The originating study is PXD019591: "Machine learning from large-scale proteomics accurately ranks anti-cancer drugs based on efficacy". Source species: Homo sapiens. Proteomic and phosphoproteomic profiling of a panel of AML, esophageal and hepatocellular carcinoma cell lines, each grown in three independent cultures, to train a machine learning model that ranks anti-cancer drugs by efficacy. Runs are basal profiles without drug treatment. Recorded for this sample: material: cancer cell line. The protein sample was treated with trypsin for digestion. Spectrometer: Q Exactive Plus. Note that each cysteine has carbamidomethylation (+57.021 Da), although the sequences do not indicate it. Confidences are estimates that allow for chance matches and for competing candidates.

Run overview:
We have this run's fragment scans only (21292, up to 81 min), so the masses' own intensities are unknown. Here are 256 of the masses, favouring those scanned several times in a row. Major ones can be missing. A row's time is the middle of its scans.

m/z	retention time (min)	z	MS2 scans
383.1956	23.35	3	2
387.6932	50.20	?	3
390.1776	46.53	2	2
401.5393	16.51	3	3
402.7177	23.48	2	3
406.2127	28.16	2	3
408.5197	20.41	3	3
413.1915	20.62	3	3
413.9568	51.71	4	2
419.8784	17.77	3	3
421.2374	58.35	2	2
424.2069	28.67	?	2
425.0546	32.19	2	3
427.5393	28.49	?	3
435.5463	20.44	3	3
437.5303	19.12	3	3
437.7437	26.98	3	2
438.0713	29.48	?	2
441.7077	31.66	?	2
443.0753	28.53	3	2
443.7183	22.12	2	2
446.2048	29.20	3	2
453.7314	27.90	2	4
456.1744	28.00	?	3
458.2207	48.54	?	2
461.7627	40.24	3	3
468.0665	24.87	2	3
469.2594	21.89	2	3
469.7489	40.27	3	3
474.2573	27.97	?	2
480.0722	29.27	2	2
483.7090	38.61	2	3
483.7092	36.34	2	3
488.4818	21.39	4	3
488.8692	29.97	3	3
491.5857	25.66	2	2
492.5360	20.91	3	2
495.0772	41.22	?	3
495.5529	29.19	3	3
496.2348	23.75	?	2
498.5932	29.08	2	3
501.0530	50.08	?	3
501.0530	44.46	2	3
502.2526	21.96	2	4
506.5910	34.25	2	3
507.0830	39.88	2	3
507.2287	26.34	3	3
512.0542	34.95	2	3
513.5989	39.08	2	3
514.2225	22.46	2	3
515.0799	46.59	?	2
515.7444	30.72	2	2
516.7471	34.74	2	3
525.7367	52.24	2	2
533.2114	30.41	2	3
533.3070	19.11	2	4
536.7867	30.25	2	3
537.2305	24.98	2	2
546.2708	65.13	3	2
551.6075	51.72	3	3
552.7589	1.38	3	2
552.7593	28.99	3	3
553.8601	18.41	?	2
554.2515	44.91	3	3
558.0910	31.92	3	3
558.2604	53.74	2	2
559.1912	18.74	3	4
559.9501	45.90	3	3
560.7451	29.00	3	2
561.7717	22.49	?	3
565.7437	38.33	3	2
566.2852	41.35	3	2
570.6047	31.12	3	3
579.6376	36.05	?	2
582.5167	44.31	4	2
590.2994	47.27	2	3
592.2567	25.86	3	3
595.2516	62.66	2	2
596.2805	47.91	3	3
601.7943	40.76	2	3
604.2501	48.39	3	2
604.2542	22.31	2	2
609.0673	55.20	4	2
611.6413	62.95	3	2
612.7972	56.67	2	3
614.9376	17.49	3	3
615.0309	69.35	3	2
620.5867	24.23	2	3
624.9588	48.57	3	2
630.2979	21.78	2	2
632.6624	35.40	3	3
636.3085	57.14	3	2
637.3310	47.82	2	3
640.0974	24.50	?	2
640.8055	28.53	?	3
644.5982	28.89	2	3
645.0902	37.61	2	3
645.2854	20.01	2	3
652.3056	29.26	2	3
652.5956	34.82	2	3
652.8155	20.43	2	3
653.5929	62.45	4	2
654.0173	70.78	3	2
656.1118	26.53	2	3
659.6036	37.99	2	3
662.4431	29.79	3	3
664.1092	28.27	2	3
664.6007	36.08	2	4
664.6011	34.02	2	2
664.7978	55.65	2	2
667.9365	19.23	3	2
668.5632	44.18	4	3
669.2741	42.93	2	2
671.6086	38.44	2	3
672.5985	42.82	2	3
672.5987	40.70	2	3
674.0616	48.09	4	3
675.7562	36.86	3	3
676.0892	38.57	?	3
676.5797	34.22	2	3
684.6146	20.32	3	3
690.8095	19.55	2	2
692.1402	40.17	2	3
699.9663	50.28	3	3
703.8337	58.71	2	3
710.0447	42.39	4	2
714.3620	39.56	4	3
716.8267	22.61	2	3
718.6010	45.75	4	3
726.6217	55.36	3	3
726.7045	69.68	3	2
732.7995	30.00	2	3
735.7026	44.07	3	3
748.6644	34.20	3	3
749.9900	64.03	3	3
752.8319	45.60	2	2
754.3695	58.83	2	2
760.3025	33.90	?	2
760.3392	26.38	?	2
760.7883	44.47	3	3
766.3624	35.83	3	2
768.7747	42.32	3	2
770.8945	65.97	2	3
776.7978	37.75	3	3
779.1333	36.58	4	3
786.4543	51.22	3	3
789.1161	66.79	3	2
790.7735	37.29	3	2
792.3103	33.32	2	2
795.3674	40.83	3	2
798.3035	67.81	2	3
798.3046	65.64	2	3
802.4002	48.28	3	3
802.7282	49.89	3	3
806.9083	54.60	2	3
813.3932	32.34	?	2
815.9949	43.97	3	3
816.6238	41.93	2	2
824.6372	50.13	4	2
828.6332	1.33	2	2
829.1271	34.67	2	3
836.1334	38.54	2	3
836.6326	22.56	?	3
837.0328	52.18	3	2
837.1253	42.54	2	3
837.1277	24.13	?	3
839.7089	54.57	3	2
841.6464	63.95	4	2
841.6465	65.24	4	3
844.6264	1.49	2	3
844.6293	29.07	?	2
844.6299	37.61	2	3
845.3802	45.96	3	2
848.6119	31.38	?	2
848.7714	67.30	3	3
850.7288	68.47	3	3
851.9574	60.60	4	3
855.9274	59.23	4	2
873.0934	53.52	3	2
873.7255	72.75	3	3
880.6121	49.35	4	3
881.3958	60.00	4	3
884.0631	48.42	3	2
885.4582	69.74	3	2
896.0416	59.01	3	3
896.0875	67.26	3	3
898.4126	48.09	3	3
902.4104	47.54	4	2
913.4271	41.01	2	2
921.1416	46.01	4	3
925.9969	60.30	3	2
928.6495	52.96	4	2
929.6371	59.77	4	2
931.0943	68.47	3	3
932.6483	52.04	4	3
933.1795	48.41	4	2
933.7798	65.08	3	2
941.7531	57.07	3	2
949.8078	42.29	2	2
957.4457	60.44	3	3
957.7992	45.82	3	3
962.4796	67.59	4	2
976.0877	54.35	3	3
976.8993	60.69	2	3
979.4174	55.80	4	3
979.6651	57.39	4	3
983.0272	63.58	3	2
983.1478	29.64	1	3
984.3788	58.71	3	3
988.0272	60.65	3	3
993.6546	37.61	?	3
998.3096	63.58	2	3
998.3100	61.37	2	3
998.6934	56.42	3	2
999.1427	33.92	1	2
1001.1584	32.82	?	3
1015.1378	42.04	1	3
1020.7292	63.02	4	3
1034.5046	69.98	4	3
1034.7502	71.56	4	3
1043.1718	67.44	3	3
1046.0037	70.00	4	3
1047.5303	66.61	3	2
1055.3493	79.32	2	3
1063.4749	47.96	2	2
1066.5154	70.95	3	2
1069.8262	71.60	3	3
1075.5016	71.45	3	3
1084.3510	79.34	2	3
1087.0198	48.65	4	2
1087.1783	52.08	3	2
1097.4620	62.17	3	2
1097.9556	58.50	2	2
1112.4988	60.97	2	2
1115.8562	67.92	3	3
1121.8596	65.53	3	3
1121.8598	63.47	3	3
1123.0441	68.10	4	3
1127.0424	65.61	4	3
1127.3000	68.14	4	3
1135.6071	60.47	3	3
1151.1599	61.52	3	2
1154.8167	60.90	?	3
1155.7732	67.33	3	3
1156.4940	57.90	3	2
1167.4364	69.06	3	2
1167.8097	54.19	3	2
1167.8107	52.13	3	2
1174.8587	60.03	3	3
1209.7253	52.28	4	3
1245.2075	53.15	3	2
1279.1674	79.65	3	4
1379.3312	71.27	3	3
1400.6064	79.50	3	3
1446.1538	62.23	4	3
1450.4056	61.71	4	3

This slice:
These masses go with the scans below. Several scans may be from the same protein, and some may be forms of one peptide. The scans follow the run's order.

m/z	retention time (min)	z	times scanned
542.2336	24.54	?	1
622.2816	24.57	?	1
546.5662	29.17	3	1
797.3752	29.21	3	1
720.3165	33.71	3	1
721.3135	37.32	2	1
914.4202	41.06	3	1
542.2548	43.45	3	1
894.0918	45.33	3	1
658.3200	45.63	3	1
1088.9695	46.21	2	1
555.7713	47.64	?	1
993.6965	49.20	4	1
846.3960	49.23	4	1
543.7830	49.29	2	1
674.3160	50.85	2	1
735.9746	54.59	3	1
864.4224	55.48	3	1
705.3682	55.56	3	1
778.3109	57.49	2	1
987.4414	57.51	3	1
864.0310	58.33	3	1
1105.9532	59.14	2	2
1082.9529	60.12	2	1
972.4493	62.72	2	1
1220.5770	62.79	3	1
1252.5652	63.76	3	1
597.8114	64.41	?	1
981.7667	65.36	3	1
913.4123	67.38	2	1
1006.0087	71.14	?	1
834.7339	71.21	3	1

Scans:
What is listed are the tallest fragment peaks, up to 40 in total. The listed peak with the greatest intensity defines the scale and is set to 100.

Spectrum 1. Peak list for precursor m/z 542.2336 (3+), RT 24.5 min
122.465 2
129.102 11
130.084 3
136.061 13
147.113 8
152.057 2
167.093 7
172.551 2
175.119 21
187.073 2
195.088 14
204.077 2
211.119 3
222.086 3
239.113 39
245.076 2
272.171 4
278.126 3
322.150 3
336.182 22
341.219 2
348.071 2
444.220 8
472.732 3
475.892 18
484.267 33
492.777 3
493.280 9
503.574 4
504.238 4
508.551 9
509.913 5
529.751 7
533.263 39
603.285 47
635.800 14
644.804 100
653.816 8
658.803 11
Best match: THT[Phospho]FNSGEARPGDR
Estimated probability: 99%
Could also be: nothing close
Protein: Semaphorin-6B (SEMA6B, Q9H3T3)
Assignments:
175.119  y1
187.073  int GE
211.119  a2
239.113  b2
322.150  b3-H3PO4
336.182  y6++
444.220  y4
472.732  y9++
508.551  y13+++
529.751  y10++
603.285  y11++
644.804  y12-H3PO4++

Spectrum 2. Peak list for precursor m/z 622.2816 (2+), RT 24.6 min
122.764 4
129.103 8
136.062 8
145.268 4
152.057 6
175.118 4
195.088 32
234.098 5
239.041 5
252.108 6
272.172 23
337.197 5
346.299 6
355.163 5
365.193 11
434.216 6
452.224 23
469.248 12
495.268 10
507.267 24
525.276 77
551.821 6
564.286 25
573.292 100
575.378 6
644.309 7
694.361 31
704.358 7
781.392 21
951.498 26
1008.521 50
Best match: HGGLSPQPS[Phospho]QR
Estimated probability: 99%
Could also be: nothing close
Protein: Integrin alpha-L (ITGAL, P20701)
Assignments:
175.118  y1
195.088  b2
234.098  b3-H2O
252.108  b3
337.197  a4
365.193  b4
434.216  b5-H2O
452.224  b5
469.248  y4-H3PO4
573.292  p-H3PO4++
694.361  y6-H3PO4
781.392  y7-H3PO4
951.498  y9-H3PO4
1008.521  y10-H3PO4

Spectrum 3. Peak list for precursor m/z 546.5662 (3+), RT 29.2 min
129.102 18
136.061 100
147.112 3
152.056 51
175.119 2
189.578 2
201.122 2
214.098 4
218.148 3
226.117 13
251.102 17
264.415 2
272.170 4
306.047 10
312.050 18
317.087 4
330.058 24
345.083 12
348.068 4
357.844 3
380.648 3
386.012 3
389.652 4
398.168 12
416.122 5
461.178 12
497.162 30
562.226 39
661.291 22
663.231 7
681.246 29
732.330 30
Best match: SPHDEDPQAVTY[Phospho]AK
Estimated probability: 99%
Could also be: nothing close
Protein: Leukocyte immunoglobulin-like receptor subfamily B member 4 (LILRB4, Q8NHJ6)
Assignments:
129.102  y1-H2O
147.112  y1
201.122  y2-NH3
218.148  y2
380.648  b7-H2O++
389.652  b7++
416.122  int TY[Phospho]A
461.178  y3
497.162  int HDED
562.226  y4
661.291  y5
663.231  b6-H2O
681.246  b6
732.330  y6

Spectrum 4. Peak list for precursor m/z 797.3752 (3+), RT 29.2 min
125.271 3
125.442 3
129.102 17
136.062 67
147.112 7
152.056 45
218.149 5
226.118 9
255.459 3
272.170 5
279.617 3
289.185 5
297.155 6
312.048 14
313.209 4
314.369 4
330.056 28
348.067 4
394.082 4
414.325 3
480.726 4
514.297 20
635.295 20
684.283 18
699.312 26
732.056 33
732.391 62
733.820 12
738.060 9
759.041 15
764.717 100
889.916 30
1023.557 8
Best match: RRS[Phospho]S[Phospho]PSARPPDVPGQQPQAAK
Estimated probability: 45%
Could also be: RRSS[Phospho]PS[Phospho]ARPPDVPGQQPQAAK (35%); RRS[Phospho]SPS[Phospho]ARPPDVPGQQPQAAK (10%)
These differ only in where the modification sits.
Protein: E3 ubiquitin-protein ligase ZFP91 (ZFP91, Q96JP5)
Assignments, assuming the first:
129.102  y1-H2O
147.112  y1
218.149  y2
289.185  y3
297.155  int PQA
313.209  b2
480.726  b8-H3PO4++
514.297  y5
635.295  b11-H3PO4++
684.283  b11++
733.820  b12++
764.717  p-H3PO4+++
889.916  b16-H3PO4++
1023.557  y10

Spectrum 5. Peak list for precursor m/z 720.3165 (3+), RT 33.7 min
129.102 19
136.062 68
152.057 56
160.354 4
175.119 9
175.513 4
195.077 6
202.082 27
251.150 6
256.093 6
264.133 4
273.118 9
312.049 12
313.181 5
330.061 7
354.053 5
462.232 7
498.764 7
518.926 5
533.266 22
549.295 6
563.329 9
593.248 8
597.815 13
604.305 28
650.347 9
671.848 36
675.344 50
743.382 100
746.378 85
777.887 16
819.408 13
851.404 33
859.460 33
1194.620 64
Best match: NSASM[Oxidation]S[Phospho]PGHPTHLAAAASAER
Estimated probability: 99%
Could also be: nothing close
Protein: Nuclear receptor corepressor 1 (NCOR1, O75376)
Assignments:
175.119  y1
202.082  b2
251.150  int HL
256.093  b3-NH3
273.118  b3
462.232  y4
498.764  y10++
533.266  y5
597.815  y12++
604.305  y6
675.344  y7
743.382  y15++
746.378  y8
777.887  y16-H3PO4++
851.404  y17-H3PO4++
859.460  y9
1194.620  y12

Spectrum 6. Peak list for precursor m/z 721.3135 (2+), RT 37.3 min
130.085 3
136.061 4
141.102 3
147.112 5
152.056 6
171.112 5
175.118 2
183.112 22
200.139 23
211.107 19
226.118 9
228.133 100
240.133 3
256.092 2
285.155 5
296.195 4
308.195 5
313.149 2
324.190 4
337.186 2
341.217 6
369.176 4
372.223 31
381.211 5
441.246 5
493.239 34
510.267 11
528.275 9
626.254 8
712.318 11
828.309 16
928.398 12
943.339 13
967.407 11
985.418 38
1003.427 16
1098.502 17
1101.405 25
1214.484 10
Best match: LNLGTDSDSS[Phospho]PQK
Estimated probability: 95%
Could also be: nothing close
Protein: Serine/threonine-protein kinase N1 (PKN1, Q16512)
Assignments:
130.085  y1-NH3
147.112  y1
171.112  int LG
200.139  a2
211.107  b2-NH3
226.118  int PQ
228.133  b2
285.155  int NLG
324.190  b3-NH3
341.217  b3
372.223  y3
381.211  b4-NH3
441.246  y4-H3PO4
528.275  y5-H3PO4
626.254  y5
828.309  y7
943.339  y8
1003.427  y10-H3PO4
1101.405  y10
1214.484  y11

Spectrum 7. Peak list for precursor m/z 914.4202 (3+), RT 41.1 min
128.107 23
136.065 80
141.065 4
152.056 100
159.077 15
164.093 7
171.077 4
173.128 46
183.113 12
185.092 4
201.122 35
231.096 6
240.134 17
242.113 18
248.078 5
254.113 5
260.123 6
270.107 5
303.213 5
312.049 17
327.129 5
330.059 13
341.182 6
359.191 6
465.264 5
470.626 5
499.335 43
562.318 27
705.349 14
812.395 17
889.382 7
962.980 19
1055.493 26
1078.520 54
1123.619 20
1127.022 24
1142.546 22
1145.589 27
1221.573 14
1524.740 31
Best match: VTGTEGSSSTLVDYTSTSSTGGS[Phospho]PVRK
Estimated probability: 65%
Could also be: VTGTEGSSSTLVDYTSTSS[Phospho]TGGSPVRK (5%); VTGTEGSSSTLVDYTSTSST[Phospho]GGSPVRK (5%); another sequence or form (25%)
These differ only in where the modification sits.
Protein: E3 ubiquitin-protein ligase RBBP6 (RBBP6, Q7Z6E9), if the peptide is right
Assignments, assuming the first:
141.065  int TG-H2O
159.077  int TG
173.128  a2
183.113  b2-H2O
201.122  b2
231.096  int TE
240.134  b3-H2O
242.113  int TGT-H2O
260.123  int TGT
303.213  y2
341.182  b4-H2O
359.191  b4
499.335  y4
705.349  y6-H2O
812.395  y16-H3PO4++
889.382  b10-H2O
962.980  y19-H3PO4++
1055.493  y10
1078.520  y22-H3PO4++
1145.589  y12-H3PO4
1524.740  y15-H3PO4

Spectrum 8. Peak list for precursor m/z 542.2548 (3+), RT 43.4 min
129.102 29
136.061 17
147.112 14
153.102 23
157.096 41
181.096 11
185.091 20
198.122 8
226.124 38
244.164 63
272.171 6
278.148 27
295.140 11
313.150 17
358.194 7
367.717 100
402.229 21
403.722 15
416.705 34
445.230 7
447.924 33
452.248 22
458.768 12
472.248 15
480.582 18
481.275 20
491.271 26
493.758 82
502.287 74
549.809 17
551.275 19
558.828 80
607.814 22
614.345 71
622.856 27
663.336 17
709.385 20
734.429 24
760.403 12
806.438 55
Best match: SPQLSLS[Phospho]PRPAS[Phospho]PK
Estimated probability: 75%
Could also be: SPQLS[Phospho]LSPRPAS[Phospho]PK (25%)
These differ only in where the modification sits.
Protein: Protein Wiz (WIZ, O95785)
Assignments, assuming the first:
129.102  y1-H2O
147.112  y1
157.096  a2
185.091  b2
244.164  y2
295.140  b3-H2O
313.150  b3
367.717  y7-H3PO4++
416.705  y7++
481.275  y5-H3PO4
551.275  y10-H3PO4++
607.814  y11-H3PO4++
734.429  y7-H3PO4

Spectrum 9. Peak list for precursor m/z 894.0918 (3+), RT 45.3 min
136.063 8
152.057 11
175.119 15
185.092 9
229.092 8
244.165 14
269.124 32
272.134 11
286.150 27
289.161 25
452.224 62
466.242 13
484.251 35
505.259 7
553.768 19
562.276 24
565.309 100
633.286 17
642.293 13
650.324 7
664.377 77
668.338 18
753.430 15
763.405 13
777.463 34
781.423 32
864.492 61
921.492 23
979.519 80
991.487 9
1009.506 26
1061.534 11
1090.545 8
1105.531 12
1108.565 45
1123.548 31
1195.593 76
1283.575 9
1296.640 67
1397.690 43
Best match: ERPTPSLNNNCTTSEDSLVLYNR
Estimated probability: 99%
Could also be: nothing close
Protein: Bifunctional glutamate/proline--tRNA ligase (EPRS1, P07814)
Assignments:
175.119  y1
185.092  int PS
229.092  int NN
269.124  b2-NH3
272.134  y2-NH3
286.150  b2
289.161  y2
452.224  y3
466.242  b4-H2O
484.251  b4
505.259  b9++
553.768  b10-NH3++
562.276  b10++
565.309  y4
633.286  b11-H2O++
642.293  b11++
650.324  b6-H2O
664.377  y5
668.338  b6
763.405  b7-H2O
777.463  y6
781.423  b7
864.492  y7
979.519  y8
991.487  b9-H2O
1009.506  b9
1090.545  y9-H2O
1105.531  b10-H2O
1108.565  y9
1123.548  b10
1195.593  y10
1283.575  b11
1296.640  y11
1397.690  y12

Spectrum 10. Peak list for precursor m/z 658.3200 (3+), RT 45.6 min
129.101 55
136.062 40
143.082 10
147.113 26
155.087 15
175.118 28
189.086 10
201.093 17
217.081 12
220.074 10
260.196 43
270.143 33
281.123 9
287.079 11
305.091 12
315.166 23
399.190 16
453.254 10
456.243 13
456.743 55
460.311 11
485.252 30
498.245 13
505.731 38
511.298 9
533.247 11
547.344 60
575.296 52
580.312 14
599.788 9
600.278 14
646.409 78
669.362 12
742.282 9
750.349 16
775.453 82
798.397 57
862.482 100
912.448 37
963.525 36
Best match: S[Phospho]SLKAEAENTSEVSTVLK
Estimated probability: 75%
Could also be: SS[Phospho]LKAEAENTSEVSTVLK (25%)
These differ only in where the modification sits.
Protein: Serine/threonine-protein kinase N1 (PKN1, Q16512)
Assignments, assuming the first:
129.101  y1-H2O
147.113  y1
189.086  int TS
217.081  int SE
260.196  y2
270.143  b3-H3PO4
460.311  y4
547.344  y5
646.409  y6
669.362  b7-H3PO4
775.453  y7
798.397  b8-H3PO4
862.482  y8
912.448  b9-H3PO4
963.525  y9

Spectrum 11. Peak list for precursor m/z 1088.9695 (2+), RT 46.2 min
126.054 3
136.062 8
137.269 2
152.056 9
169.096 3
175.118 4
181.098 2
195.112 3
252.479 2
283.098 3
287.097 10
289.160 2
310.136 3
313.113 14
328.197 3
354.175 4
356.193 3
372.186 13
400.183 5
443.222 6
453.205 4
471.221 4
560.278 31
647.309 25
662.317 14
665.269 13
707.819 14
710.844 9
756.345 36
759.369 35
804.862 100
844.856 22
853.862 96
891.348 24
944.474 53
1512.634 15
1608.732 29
Best match: DGGGLAPPPGSCS[Phospho]PSLSPSSNR
Estimated probability: 75%
Could also be: DGGGLAPPPGS[Phospho]CSPSLSPSSNR (15%)
These differ only in where the modification sits.
Protein: Retinoic acid receptor alpha (RARA, P10276)
Assignments, assuming the first:
169.096  int AP
175.118  y1
195.112  int PP
287.097  b4
289.160  y2
372.186  a5
400.183  b5
443.222  a6
453.205  b6-H2O
471.221  b6
560.278  y5
647.309  y6
707.819  y14-H3PO4++
756.345  y15-H3PO4++
804.862  y16-H3PO4++
844.856  y16-H2O++
853.862  y16++
944.474  y9
1512.634  y14
1608.732  y16-H3PO4

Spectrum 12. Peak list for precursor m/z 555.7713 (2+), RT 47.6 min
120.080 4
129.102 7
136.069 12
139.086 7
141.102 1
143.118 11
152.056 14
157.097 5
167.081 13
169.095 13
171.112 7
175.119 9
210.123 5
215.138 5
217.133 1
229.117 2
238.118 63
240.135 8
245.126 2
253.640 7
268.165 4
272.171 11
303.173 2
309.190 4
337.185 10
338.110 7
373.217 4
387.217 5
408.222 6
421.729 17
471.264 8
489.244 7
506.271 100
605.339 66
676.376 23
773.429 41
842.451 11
Best match: AVS[Phospho]PAVPFSR
Estimated probability: 99%
Could also be: nothing close
Protein: Protein capicua homolog (CIC, Q96RK0)
Assignments:
120.080  imm F
141.102  int PA-CO
143.118  a2
169.095  int PA
171.112  b2
175.119  y1
240.135  b3-H3PO4
245.126  y2-NH3
268.165  int PAV
303.173  y5++
337.185  b4-H3PO4
338.110  b3
387.217  y7++
408.222  b5-H3PO4
421.729  y8-H3PO4++
471.264  y9-H3PO4++
489.244  y4-NH3
506.271  y4
605.339  y5
676.376  y6
773.429  y7
842.451  y8-H3PO4

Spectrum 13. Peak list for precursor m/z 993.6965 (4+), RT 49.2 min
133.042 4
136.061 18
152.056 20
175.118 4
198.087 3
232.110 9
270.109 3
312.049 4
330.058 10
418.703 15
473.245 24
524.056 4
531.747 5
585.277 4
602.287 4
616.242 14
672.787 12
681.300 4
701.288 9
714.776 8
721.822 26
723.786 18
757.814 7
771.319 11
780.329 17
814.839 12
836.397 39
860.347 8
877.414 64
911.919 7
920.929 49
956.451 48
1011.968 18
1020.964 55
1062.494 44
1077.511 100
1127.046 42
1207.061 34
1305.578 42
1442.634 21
Best match: ASGPPGNEHLY[Phospho]ENLCVLEASPTLHGGEPEPHEGPGSR
Estimated probability: 65%
Could also be: AS[Phospho]GPPGNEHLYENLCVLEASPTLHGGEPEPHEGPGSR (25%)
These differ only in where the modification sits.
Protein: Docking protein 3 (DOK3, Q7L591)
Assignments, assuming the first:
133.042  imm C(cam)
175.118  y1
198.087  b3-H2O
418.703  y8++
473.245  y5
531.747  y10++
585.277  y17+++
602.287  y6
714.776  b13-H2O++
721.822  y14++
723.786  b13++
771.319  b14-H2O++
780.329  b14++
836.397  y8
860.347  b15++
877.414  y17++
911.919  y18-H2O++
920.929  y18++
956.451  y19++
1011.968  y20-H2O++
1020.964  y20++
1062.494  y10
1077.511  y21++
1127.046  y22++
1207.061  y23++
1305.578  y13
1442.634  y14

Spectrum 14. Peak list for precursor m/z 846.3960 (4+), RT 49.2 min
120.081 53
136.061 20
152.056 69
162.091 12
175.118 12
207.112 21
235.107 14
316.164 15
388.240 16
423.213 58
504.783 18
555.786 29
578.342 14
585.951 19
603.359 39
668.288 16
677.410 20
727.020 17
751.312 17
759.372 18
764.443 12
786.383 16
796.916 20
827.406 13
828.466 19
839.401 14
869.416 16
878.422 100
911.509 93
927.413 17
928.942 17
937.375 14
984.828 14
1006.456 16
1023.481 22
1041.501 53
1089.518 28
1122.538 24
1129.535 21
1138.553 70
Best match: FSVIRPQT[Phospho]PPPQTPSSCLTPVS[Phospho]PGTSDGRR
Estimated probability: 75%
Could also be: FSVIRPQT[Phospho]PPPQTPSSCLT[Phospho]PVSPGTSDGRR (5%); another sequence or form (20%)
These differ only in where the modification sits.
Protein: Structure-specific endonuclease subunit SLX4 (SLX4, Q8IY92), if the peptide is right
Assignments, assuming the first:
120.081  imm F
175.118  y1
207.112  a2
235.107  b2
316.164  b3-H2O
388.240  y3
423.213  y8++
504.783  b9-H3PO4++
555.786  y11-H3PO4++
603.359  b5
786.383  y15-H3PO4++
827.406  y8-H2O
828.466  b7
878.422  y17-H3PO4++
911.509  b8-H3PO4
927.413  y17++
928.942  y18-H3PO4++
1041.501  y20-H3PO4++
1089.518  b9-NH3
1138.553  y22-H3PO4++

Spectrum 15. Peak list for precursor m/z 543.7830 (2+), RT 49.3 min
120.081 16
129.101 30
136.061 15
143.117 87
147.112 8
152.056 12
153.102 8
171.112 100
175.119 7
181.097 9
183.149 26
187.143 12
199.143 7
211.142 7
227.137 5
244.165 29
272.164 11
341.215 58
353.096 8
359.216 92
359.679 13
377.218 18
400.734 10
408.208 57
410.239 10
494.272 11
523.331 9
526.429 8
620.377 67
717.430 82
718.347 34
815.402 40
Best match: VATFT[Phospho]INIK
Estimated probability: 40%
Could also be: another sequence or form (60%)
Protein: Trafficking protein particle complex subunit 9 (TRAPPC9, Q96Q05), if the peptide is right
Assignments:
120.081  imm F
129.101  y1-H2O
143.117  a2
147.112  y1
153.102  b2-H2O
171.112  b2
244.165  y4++
341.215  int INI
359.216  y6-H3PO4++
408.208  y6++
717.430  y6-H3PO4
815.402  y6

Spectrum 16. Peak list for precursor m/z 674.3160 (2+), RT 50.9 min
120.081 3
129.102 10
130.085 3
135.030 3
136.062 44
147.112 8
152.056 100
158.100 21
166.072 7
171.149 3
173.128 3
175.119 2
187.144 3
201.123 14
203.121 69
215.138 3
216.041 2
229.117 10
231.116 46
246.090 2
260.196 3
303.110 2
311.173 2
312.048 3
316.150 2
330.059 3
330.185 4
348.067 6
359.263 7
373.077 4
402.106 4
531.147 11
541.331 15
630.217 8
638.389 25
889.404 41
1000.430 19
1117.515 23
Best match: MVVESAY[Phospho]EVIK
Estimated probability: 95%
Could also be: nothing close
Protein: L-lactate dehydrogenase B chain (LDHB, P07195)
Assignments:
129.102  y1-H2O
130.085  y1-NH3
147.112  y1
201.123  int VE-CO
203.121  a2
216.041  imm Y(ph)
229.117  int VE
231.116  b2
260.196  y2
316.150  int VES
330.185  b3
359.263  y3
373.077  int Y[Phospho]E
402.106  int SAY[Phospho]
531.147  int ESAY[Phospho]
889.404  y7
1000.430  y8-H2O
1117.515  y9

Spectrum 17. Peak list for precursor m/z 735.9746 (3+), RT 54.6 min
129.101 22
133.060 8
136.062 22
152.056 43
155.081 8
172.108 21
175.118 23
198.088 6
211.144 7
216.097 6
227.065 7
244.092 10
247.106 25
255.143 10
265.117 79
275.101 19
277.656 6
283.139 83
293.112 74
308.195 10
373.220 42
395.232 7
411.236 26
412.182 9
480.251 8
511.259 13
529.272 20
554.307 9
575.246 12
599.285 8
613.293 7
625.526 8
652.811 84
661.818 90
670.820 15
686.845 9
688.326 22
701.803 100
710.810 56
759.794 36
Best match: EYIPGQPPLSQS[Phospho]SDSS[Phospho]PTR
Estimated probability: 45%
Could also be: EYIPGQPPLS[Phospho]QSSDSS[Phospho]PTR (15%); EYIPGQPPLSQS[Phospho]SDS[Phospho]SPTR (10%); EYIPGQPPLSQSS[Phospho]DSS[Phospho]PTR (10%); another sequence or form (20%)
These differ only in where the modification sits.
Protein: Bifunctional glutamate/proline--tRNA ligase (EPRS1, P07814), if the peptide is right
Assignments, assuming the first:
175.118  y1
265.117  a2
275.101  b2-H2O
283.139  int PGQ
293.112  b2
308.195  int PPL
373.220  y3
529.272  y5-H3PO4
688.326  b6
710.810  y13-H3PO4++
759.794  y13++

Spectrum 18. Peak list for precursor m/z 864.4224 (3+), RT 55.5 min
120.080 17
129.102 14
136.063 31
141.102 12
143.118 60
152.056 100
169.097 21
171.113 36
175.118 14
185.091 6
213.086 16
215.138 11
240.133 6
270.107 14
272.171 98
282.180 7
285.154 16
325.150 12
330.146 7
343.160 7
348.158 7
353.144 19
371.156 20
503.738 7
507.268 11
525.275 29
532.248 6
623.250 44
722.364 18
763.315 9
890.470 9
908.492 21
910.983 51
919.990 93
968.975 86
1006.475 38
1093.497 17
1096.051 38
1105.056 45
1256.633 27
Best match: GLNPDGTPALSTLGGFSPASKPSS[Phospho]PR
Estimated probability: 80%
Could also be: GLNPDGTPALSTLGGFSPASKPS[Phospho]SPR (10%)
These differ only in where the modification sits.
Protein: Cyclin-L1 (CCNL1, Q9UK58)
Assignments, assuming the first:
120.080  imm F
141.102  int PA-CO
143.118  a2
169.097  int PA
171.113  b2
175.118  y1
185.091  int SP
213.086  int PD
215.138  int TL
270.107  int PDG
272.171  y2
282.180  int PAL
285.154  b3
343.160  int SPAS
371.156  int PDGT
503.738  y9++
525.275  y5-H3PO4
623.250  y5
908.492  y9-H3PO4
919.990  y19-H3PO4++
968.975  y19++
1006.475  y9
1093.497  y10
1105.056  y23-H3PO4++
1256.633  y13-H3PO4

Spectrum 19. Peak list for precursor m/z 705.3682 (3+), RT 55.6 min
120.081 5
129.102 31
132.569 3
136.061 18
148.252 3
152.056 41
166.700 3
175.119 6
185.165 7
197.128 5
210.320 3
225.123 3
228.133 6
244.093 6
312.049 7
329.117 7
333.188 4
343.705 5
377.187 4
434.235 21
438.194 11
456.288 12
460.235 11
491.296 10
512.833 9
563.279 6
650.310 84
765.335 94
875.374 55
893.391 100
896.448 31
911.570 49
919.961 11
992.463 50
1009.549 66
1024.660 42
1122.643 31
Best match: KPPVS[Phospho]PPLLLVQDSETTGR
Estimated probability: 99%
Could also be: nothing close
Protein: Structure-specific endonuclease subunit SLX4 (SLX4, Q8IY92)
Assignments:
175.119  y1
197.128  int PV
228.133  int VQ
244.093  int QD
333.188  y3
434.235  y4
438.194  y8-H2O++
456.288  b9-H3PO4++
491.296  b5-H3PO4
512.833  b10-H3PO4++
563.279  y5
650.310  y6
765.335  y7
875.374  y8-H2O
893.391  y8
911.570  b9-H3PO4
992.463  y9
1009.549  b9
1024.660  b10-H3PO4
1122.643  b10

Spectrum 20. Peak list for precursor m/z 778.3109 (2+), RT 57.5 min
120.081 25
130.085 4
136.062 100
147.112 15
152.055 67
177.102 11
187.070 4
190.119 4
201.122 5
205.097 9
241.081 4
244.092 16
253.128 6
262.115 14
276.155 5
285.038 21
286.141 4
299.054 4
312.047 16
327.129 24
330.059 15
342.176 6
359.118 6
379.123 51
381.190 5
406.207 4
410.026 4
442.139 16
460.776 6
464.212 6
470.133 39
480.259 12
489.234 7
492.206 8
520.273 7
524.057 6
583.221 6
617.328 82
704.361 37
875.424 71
Best match: [Gln->pyro-Glu]-QES[Phospho]CLGNSPPFEK
Estimated probability: 99%
Could also be: nothing close
Protein: Poly(ADP-ribose) glycohydrolase (PARG, Q86W56)
Assignments:
120.081  imm F
130.085  y1-NH3
147.112  y1
241.081  b2
276.155  y2
470.133  b4-H3PO4
520.273  y4
583.221  b5-H3PO4
617.328  y5
704.361  y6
875.424  y8

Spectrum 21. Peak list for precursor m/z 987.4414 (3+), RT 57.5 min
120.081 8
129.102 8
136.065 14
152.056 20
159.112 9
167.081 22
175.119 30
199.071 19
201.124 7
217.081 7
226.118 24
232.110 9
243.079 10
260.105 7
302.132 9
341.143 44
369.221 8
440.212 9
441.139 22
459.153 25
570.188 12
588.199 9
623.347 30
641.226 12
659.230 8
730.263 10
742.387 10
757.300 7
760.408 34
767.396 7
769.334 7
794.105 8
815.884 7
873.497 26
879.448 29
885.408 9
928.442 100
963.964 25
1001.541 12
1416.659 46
Best match: QMDTEAAASEAPQDVTY[Phospho]AQLHSFTLR
Estimated probability: 60%
Could also be: QMDTEAAASEAPQDVT[Phospho]YAQLHSFTLR (30%)
These differ only in where the modification sits.
Protein: Leukocyte immunoglobulin-like receptor subfamily B member 4 (LILRB4, Q8NHJ6)
Assignments, assuming the first:
120.081  imm F
175.119  y1
199.071  int DT-H2O
201.124  int VT
217.081  int DT
226.118  int PQ
232.110  a2
243.079  b2-NH3
260.105  b2
302.132  int TEA
341.143  int PQD
440.212  int PQDV
459.153  b4-NH3
588.199  b5-NH3
623.347  y5
659.230  b6-NH3
730.263  b7-NH3
742.387  y6-H2O
760.408  y6
815.884  y13++
873.497  y7
928.442  y15++
963.964  y16++
1001.541  y8
1416.659  y11

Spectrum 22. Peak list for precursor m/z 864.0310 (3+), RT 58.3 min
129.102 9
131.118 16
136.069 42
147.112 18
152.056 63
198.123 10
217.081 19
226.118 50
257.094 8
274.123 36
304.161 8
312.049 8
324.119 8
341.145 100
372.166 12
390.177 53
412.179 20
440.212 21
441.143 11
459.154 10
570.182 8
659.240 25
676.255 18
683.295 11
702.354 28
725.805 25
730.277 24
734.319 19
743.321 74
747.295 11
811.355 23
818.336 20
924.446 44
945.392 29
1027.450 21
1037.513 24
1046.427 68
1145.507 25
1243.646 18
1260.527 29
Best match: QMDTEAAASEAPQDVTY[Phospho]AQLHSF
Estimated probability: 90%
Could also be: nothing close
Protein: Leukocyte immunoglobulin-like receptor subfamily B member 4 (LILRB4, Q8NHJ6)
Assignments:
198.123  int PQ-CO
217.081  int DT
226.118  int PQ
341.145  int PQD
372.166  y3-H2O
390.177  y3
412.179  int APQD
440.212  int PQDV
459.154  b4-NH3
659.240  b6-NH3
676.255  b6
702.354  y6
730.277  b7-NH3
734.319  y12-H2O++
743.321  y12++
747.295  b7
818.336  b8
945.392  y7
1046.427  y8
1145.507  y9
1260.527  y10

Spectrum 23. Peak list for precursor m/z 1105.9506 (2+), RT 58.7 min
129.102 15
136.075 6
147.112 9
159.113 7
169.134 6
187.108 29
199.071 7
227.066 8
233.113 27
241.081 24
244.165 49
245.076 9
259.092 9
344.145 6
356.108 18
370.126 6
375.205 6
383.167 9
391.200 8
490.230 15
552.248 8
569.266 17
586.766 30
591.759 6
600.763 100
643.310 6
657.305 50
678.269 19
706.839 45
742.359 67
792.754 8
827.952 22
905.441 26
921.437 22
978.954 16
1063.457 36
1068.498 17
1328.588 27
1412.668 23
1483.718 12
Best match: SVAS[Phospho]NQSEM[Oxidation]EFSSLQDMPK
Estimated probability: 40%
Could also be: SVAS[Phospho]NQSEMEFSSLQDM[Oxidation]PK (20%); SVASNQS[Phospho]EM[Oxidation]EFSSLQDMPK (15%); S[Phospho]VASNQSEM[Oxidation]EFSSLQDMPK (10%)
These differ only in where the modification sits.
Protein: Cell cycle and apoptosis regulator protein 2 (CCAR2, Q8N163)
Assignments, assuming the first:
129.102  y1-H2O
147.112  y1
159.113  a2
187.108  b2
244.165  y2
375.205  y3
490.230  y4
569.266  b6-H3PO4
905.441  y8
1328.588  y11

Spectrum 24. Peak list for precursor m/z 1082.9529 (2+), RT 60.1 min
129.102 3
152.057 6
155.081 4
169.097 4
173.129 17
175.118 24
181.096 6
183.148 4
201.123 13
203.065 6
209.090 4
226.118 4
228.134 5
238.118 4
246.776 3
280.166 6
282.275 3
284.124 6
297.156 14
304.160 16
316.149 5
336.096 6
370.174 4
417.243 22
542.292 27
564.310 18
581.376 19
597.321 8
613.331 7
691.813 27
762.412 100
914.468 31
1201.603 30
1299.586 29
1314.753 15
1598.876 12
Best match: TVDS[Phospho]QGPTPVCT[Phospho]PTFLER
Estimated probability: 55%
Could also be: TVDSQGPT[Phospho]PVCT[Phospho]PTFLER (30%)
These differ only in where the modification sits.
Protein: MKI67 FHA domain-interacting nucleolar phosphoprotein (NIFK, Q9BYG3)
Assignments, assuming the first:
155.081  int GP
173.129  a2
175.118  y1
201.123  b2
304.160  y2
316.149  b3
417.243  y3
564.310  y4
691.813  y11-H2O++
762.412  y6
1201.603  y10-H3PO4
1299.586  y10

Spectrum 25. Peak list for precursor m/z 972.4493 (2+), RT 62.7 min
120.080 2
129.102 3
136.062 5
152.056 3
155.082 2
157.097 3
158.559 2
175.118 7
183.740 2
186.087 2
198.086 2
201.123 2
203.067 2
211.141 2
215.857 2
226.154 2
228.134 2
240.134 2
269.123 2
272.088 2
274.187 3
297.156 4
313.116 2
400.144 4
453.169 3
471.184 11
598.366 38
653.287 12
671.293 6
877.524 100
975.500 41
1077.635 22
Best match: SDS[Phospho]QASLTVPLS[Phospho]PQVVR
Estimated probability: 70%
Could also be: SDSQAS[Phospho]LTVPLS[Phospho]PQVVR (15%); S[Phospho]DSQASLTVPLS[Phospho]PQVVR (10%)
These differ only in where the modification sits.
Protein: Guanine nucleotide exchange protein SMCR8 (SMCR8, Q8TEV9)
Assignments, assuming the first:
175.118  y1
201.123  int SL
203.067  b2
228.134  int QV
272.088  b3-H3PO4
274.187  y2
400.144  b4-H3PO4
471.184  b5-H3PO4
598.366  y5
671.293  b7-H3PO4
877.524  y8-H3PO4
975.500  y8
1077.635  y10-H3PO4

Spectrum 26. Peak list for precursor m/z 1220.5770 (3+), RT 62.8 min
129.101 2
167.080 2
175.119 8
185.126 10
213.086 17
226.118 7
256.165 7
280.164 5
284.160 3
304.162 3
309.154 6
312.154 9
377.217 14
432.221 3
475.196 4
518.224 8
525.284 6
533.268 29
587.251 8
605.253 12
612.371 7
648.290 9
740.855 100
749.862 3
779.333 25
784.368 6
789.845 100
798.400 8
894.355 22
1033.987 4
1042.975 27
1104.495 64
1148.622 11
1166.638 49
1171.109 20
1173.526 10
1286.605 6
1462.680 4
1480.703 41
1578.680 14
Best match: LAALKDEPQTVPDVPSFGESPPLS[Phospho]PIDMDTQER
Estimated probability: 99%
Could also be: nothing close
Protein: Transcription factor JunD (JUND, P17535)
Assignments:
175.119  y1
185.126  b2
213.086  int PD
226.118  int PQ
256.165  b3
284.160  int VPS
304.162  y2
312.154  int VPD
432.221  y3
475.196  int PPLS[Phospho]
518.224  int PSFGE
525.284  b10-H2O++
533.268  y4
605.253  int PSFGES
612.371  b6
648.290  y5
740.855  y13-H3PO4++
779.333  y6
784.368  y14-H3PO4++
789.845  y13++
894.355  y7
1042.975  y19-H3PO4++
1104.495  y9
1148.622  b11-H2O
1166.638  b11
1173.526  y10-H3PO4
1286.605  y11-H3PO4
1480.703  y13-H3PO4
1578.680  y13

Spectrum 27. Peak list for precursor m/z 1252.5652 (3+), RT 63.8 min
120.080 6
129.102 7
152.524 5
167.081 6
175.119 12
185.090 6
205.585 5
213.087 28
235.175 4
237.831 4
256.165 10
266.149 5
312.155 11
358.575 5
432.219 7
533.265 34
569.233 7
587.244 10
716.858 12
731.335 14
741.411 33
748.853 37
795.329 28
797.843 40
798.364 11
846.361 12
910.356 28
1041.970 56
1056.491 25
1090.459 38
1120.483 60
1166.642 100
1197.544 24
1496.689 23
Against scan 26, this peptide measures about 95.96 Da heavier. Recurring here: that scan's b3, b11, y1, y3 and y4.
Best match: LAALKDEPQTVPDVPSFGES[Phospho]PPLS[Phospho]PIDM[Oxidation]DTQER
Estimated probability: 50%
Could also be: LAALKDEPQTVPDVPS[Phospho]FGESPPLS[Phospho]PIDM[Oxidation]DTQER (35%)
These differ only in where the modification sits.
Protein: Transcription factor JunD (JUND, P17535)
Assignments, assuming the first:
120.080  imm F
167.081  int PS-H2O
175.119  y1
185.090  int PS
213.087  int PD
256.165  b3
312.155  int VPD
432.219  y3
533.265  y4
731.335  y6-CH4SO
741.411  b7
748.853  y13-H3PO4++
795.329  y6
797.843  y13++
846.361  y7-CH4SO
910.356  y7
1056.491  y9-CH4SO
1120.483  y9
1166.642  b11

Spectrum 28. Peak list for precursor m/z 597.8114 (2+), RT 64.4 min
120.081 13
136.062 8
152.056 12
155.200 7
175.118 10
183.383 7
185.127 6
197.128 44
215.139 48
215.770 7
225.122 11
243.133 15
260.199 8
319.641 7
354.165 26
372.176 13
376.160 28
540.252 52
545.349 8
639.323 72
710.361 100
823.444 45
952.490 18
Best match: ELEISVYWR
Estimated probability: 99%
Could also be: nothing close
Protein: Serine/threonine-protein kinase N2 (PKN2, Q16513)
Assignments:
175.118  y1
215.139  a2
225.122  b2-H2O
243.133  b2
354.165  b3-H2O
372.176  b3
710.361  y5
823.444  y6
952.490  y7

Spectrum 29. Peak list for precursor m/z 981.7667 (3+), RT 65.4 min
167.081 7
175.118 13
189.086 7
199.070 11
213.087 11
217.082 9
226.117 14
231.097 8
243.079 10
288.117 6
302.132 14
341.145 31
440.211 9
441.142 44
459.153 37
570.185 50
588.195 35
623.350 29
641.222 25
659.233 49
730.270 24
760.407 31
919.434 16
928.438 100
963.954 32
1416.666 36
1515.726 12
Best match: [Gln->pyro-Glu]-QMDTEAAASEAPQDVTY[Phospho]AQLHSFTLR
Estimated probability: 90%
Could also be: nothing close
Protein: Leukocyte immunoglobulin-like receptor subfamily B member 4 (LILRB4, Q8NHJ6)
Assignments:
175.118  y1
189.086  int DT-CO
199.070  int DT-H2O
213.087  int TE-H2O
217.082  int DT
226.117  int PQ
231.097  int TE
243.079  b2
288.117  int ASE
302.132  int TEA
341.145  int PQD
440.211  int PQDV
441.142  b4-H2O
459.153  b4
570.185  b5-H2O
588.195  b5
623.350  y5
641.222  b6-H2O
659.233  b6
730.270  b7
760.407  y6
919.434  y15-H2O++
928.438  y15++
963.954  y16++
1416.666  y11
1515.726  y12

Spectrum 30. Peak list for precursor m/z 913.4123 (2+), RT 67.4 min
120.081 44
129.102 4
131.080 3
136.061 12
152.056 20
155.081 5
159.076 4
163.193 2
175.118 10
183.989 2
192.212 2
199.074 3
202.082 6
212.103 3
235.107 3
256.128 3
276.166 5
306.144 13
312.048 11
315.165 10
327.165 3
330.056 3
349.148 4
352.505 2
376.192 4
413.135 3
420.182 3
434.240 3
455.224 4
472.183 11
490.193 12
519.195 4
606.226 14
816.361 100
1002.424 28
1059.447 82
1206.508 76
Best match: SAFSNLFGGEPLSY[Phospho]TR
Estimated probability: 99%
Could also be: nothing close
Protein: Transferrin receptor protein 1 (TFRC, P02786)
Assignments:
120.081  imm F
131.080  a2
159.076  b2
175.118  y1
202.082  int SN
235.107  int FS
276.166  y2
306.144  b3
315.165  int SNL
349.148  int FSN
490.193  b5-NH3
519.195  y3
606.226  y4
816.361  y6
1002.424  y8
1059.447  y9
1206.508  y10

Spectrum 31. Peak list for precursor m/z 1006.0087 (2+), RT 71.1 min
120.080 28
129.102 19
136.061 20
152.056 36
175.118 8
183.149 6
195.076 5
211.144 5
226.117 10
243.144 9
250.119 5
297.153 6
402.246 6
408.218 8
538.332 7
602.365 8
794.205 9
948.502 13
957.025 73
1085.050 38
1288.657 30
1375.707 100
Best match: KNS[Phospho]LISSLEEEVSILNR
Estimated probability: 90%
Could also be: nothing close
Protein: Nuclear mitotic apparatus protein 1 (NUMA1, Q14980)
Assignments:
175.118  y1
226.117  b2-NH3
243.144  b2
402.246  y3
538.332  b5-H3PO4
602.365  y5
957.025  p-H3PO4++
1288.657  y11
1375.707  y12

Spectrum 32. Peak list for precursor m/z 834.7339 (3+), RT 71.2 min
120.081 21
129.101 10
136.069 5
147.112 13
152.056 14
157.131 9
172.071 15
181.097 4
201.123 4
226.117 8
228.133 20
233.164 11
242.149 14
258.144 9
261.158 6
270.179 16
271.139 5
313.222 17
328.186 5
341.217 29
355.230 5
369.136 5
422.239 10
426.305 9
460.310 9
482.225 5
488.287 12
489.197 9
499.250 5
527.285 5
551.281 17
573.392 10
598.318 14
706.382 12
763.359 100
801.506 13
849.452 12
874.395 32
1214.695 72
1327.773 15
Best match: GNVDLVFLFDGSM[Oxidation]SLQPDEFQK
Estimated probability: 90%
Could also be: nothing close
Protein: Integrin alpha-L (ITGAL, P20701)
Assignments:
120.081  imm F
129.101  y1-H2O
147.112  y1
172.071  b2
201.123  int SL
226.117  int QP
233.164  int FL-CO
242.149  int LQ
258.144  y2-NH3
261.158  int FL
271.139  b3
328.186  int VDL
369.136  b4-NH3
422.239  y3
482.225  b5-NH3
489.197  int PDEF
499.250  b5
551.281  y4
598.318  b6
763.359  y6
874.395  y7-NH3

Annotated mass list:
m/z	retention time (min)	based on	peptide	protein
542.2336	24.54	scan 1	THT[Phospho]FNSGEARPGDR	SEMA6B
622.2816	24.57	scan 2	HGGLSPQPS[Phospho]QR	ITGAL
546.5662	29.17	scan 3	SPHDEDPQAVTY[Phospho]AK	LILRB4
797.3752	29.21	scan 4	RRS[Phospho]S[Phospho]PSARPPDVPGQQPQAAK (site uncertain)	ZFP91
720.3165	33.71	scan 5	NSASM[Oxidation]S[Phospho]PGHPTHLAAAASAER	NCOR1
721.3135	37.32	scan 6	LNLGTDSDSS[Phospho]PQK	PKN1
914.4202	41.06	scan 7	VTGTEGSSSTLVDYTSTSSTGGS[Phospho]PVRK (uncertain)	RBBP6, if the peptide is right
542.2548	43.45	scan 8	SPQLSLS[Phospho]PRPAS[Phospho]PK (site uncertain)	WIZ
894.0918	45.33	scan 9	ERPTPSLNNNCTTSEDSLVLYNR	EPRS1
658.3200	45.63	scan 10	S[Phospho]SLKAEAENTSEVSTVLK (site uncertain)	PKN1
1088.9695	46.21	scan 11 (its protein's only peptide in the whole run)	DGGGLAPPPGSCS[Phospho]PSLSPSSNR (site uncertain)	RARA (rests on one peptide)
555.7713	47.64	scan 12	AVS[Phospho]PAVPFSR	CIC
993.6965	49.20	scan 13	ASGPPGNEHLY[Phospho]ENLCVLEASPTLHGGEPEPHEGPGSR (site uncertain)	DOK3
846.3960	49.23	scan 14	FSVIRPQT[Phospho]PPPQTPSSCLTPVS[Phospho]PGTSDGRR (uncertain)	SLX4, if the peptide is right
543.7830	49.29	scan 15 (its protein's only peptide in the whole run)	VATFT[Phospho]INIK (only a guess)	TRAPPC9, if the peptide is right (rests on one peptide)
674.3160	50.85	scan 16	MVVESAY[Phospho]EVIK	LDHB
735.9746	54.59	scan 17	EYIPGQPPLSQS[Phospho]SDSS[Phospho]PTR (only a guess)	EPRS1, if the peptide is right
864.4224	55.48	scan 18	GLNPDGTPALSTLGGFSPASKPSS[Phospho]PR (site uncertain)	CCNL1
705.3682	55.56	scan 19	KPPVS[Phospho]PPLLLVQDSETTGR	SLX4
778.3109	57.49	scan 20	[Gln->pyro-Glu]-QES[Phospho]CLGNSPPFEK	PARG
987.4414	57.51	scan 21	QMDTEAAASEAPQDVTY[Phospho]AQLHSFTLR (site uncertain)	LILRB4
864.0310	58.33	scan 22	QMDTEAAASEAPQDVTY[Phospho]AQLHSF	LILRB4
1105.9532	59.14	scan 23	SVAS[Phospho]NQSEM[Oxidation]EFSSLQDMPK (site uncertain)	CCAR2
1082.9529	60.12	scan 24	TVDS[Phospho]QGPTPVCT[Phospho]PTFLER (site uncertain)	NIFK
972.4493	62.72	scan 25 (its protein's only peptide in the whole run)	SDS[Phospho]QASLTVPLS[Phospho]PQVVR (site uncertain)	SMCR8 (rests on one peptide)
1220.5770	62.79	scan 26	LAALKDEPQTVPDVPSFGESPPLS[Phospho]PIDMDTQER	JUND
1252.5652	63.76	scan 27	LAALKDEPQTVPDVPSFGES[Phospho]PPLS[Phospho]PIDM[Oxidation]DTQER (site uncertain)	JUND
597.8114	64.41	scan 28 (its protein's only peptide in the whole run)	ELEISVYWR	PKN2 (rests on one peptide)
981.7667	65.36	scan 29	[Gln->pyro-Glu]-QMDTEAAASEAPQDVTY[Phospho]AQLHSFTLR	LILRB4
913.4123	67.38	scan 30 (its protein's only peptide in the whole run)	SAFSNLFGGEPLSY[Phospho]TR	TFRC (rests on one peptide)
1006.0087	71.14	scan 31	KNS[Phospho]LISSLEEEVSILNR	NUMA1
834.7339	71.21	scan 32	GNVDLVFLFDGSM[Oxidation]SLQPDEFQK	ITGAL

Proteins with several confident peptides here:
- Scans 2 and 32: 2 peptides of Integrin alpha-L (ITGAL, P20701). These scans cover residues 153-174 and 558-568 of its 1170 residues.
- Scans 3, 21, 22 and 29: 3 peptides of Leukocyte immunoglobulin-like receptor subfamily B member 4 (LILRB4, Q8NHJ6). These scans cover residues 349-362 and 396-421 of its 448 residues.
- Scans 6 and 10: 2 peptides of Serine/threonine-protein kinase N1 (PKN1, Q16512). These scans cover residues 379-396 and 553-565 of its 942 residues.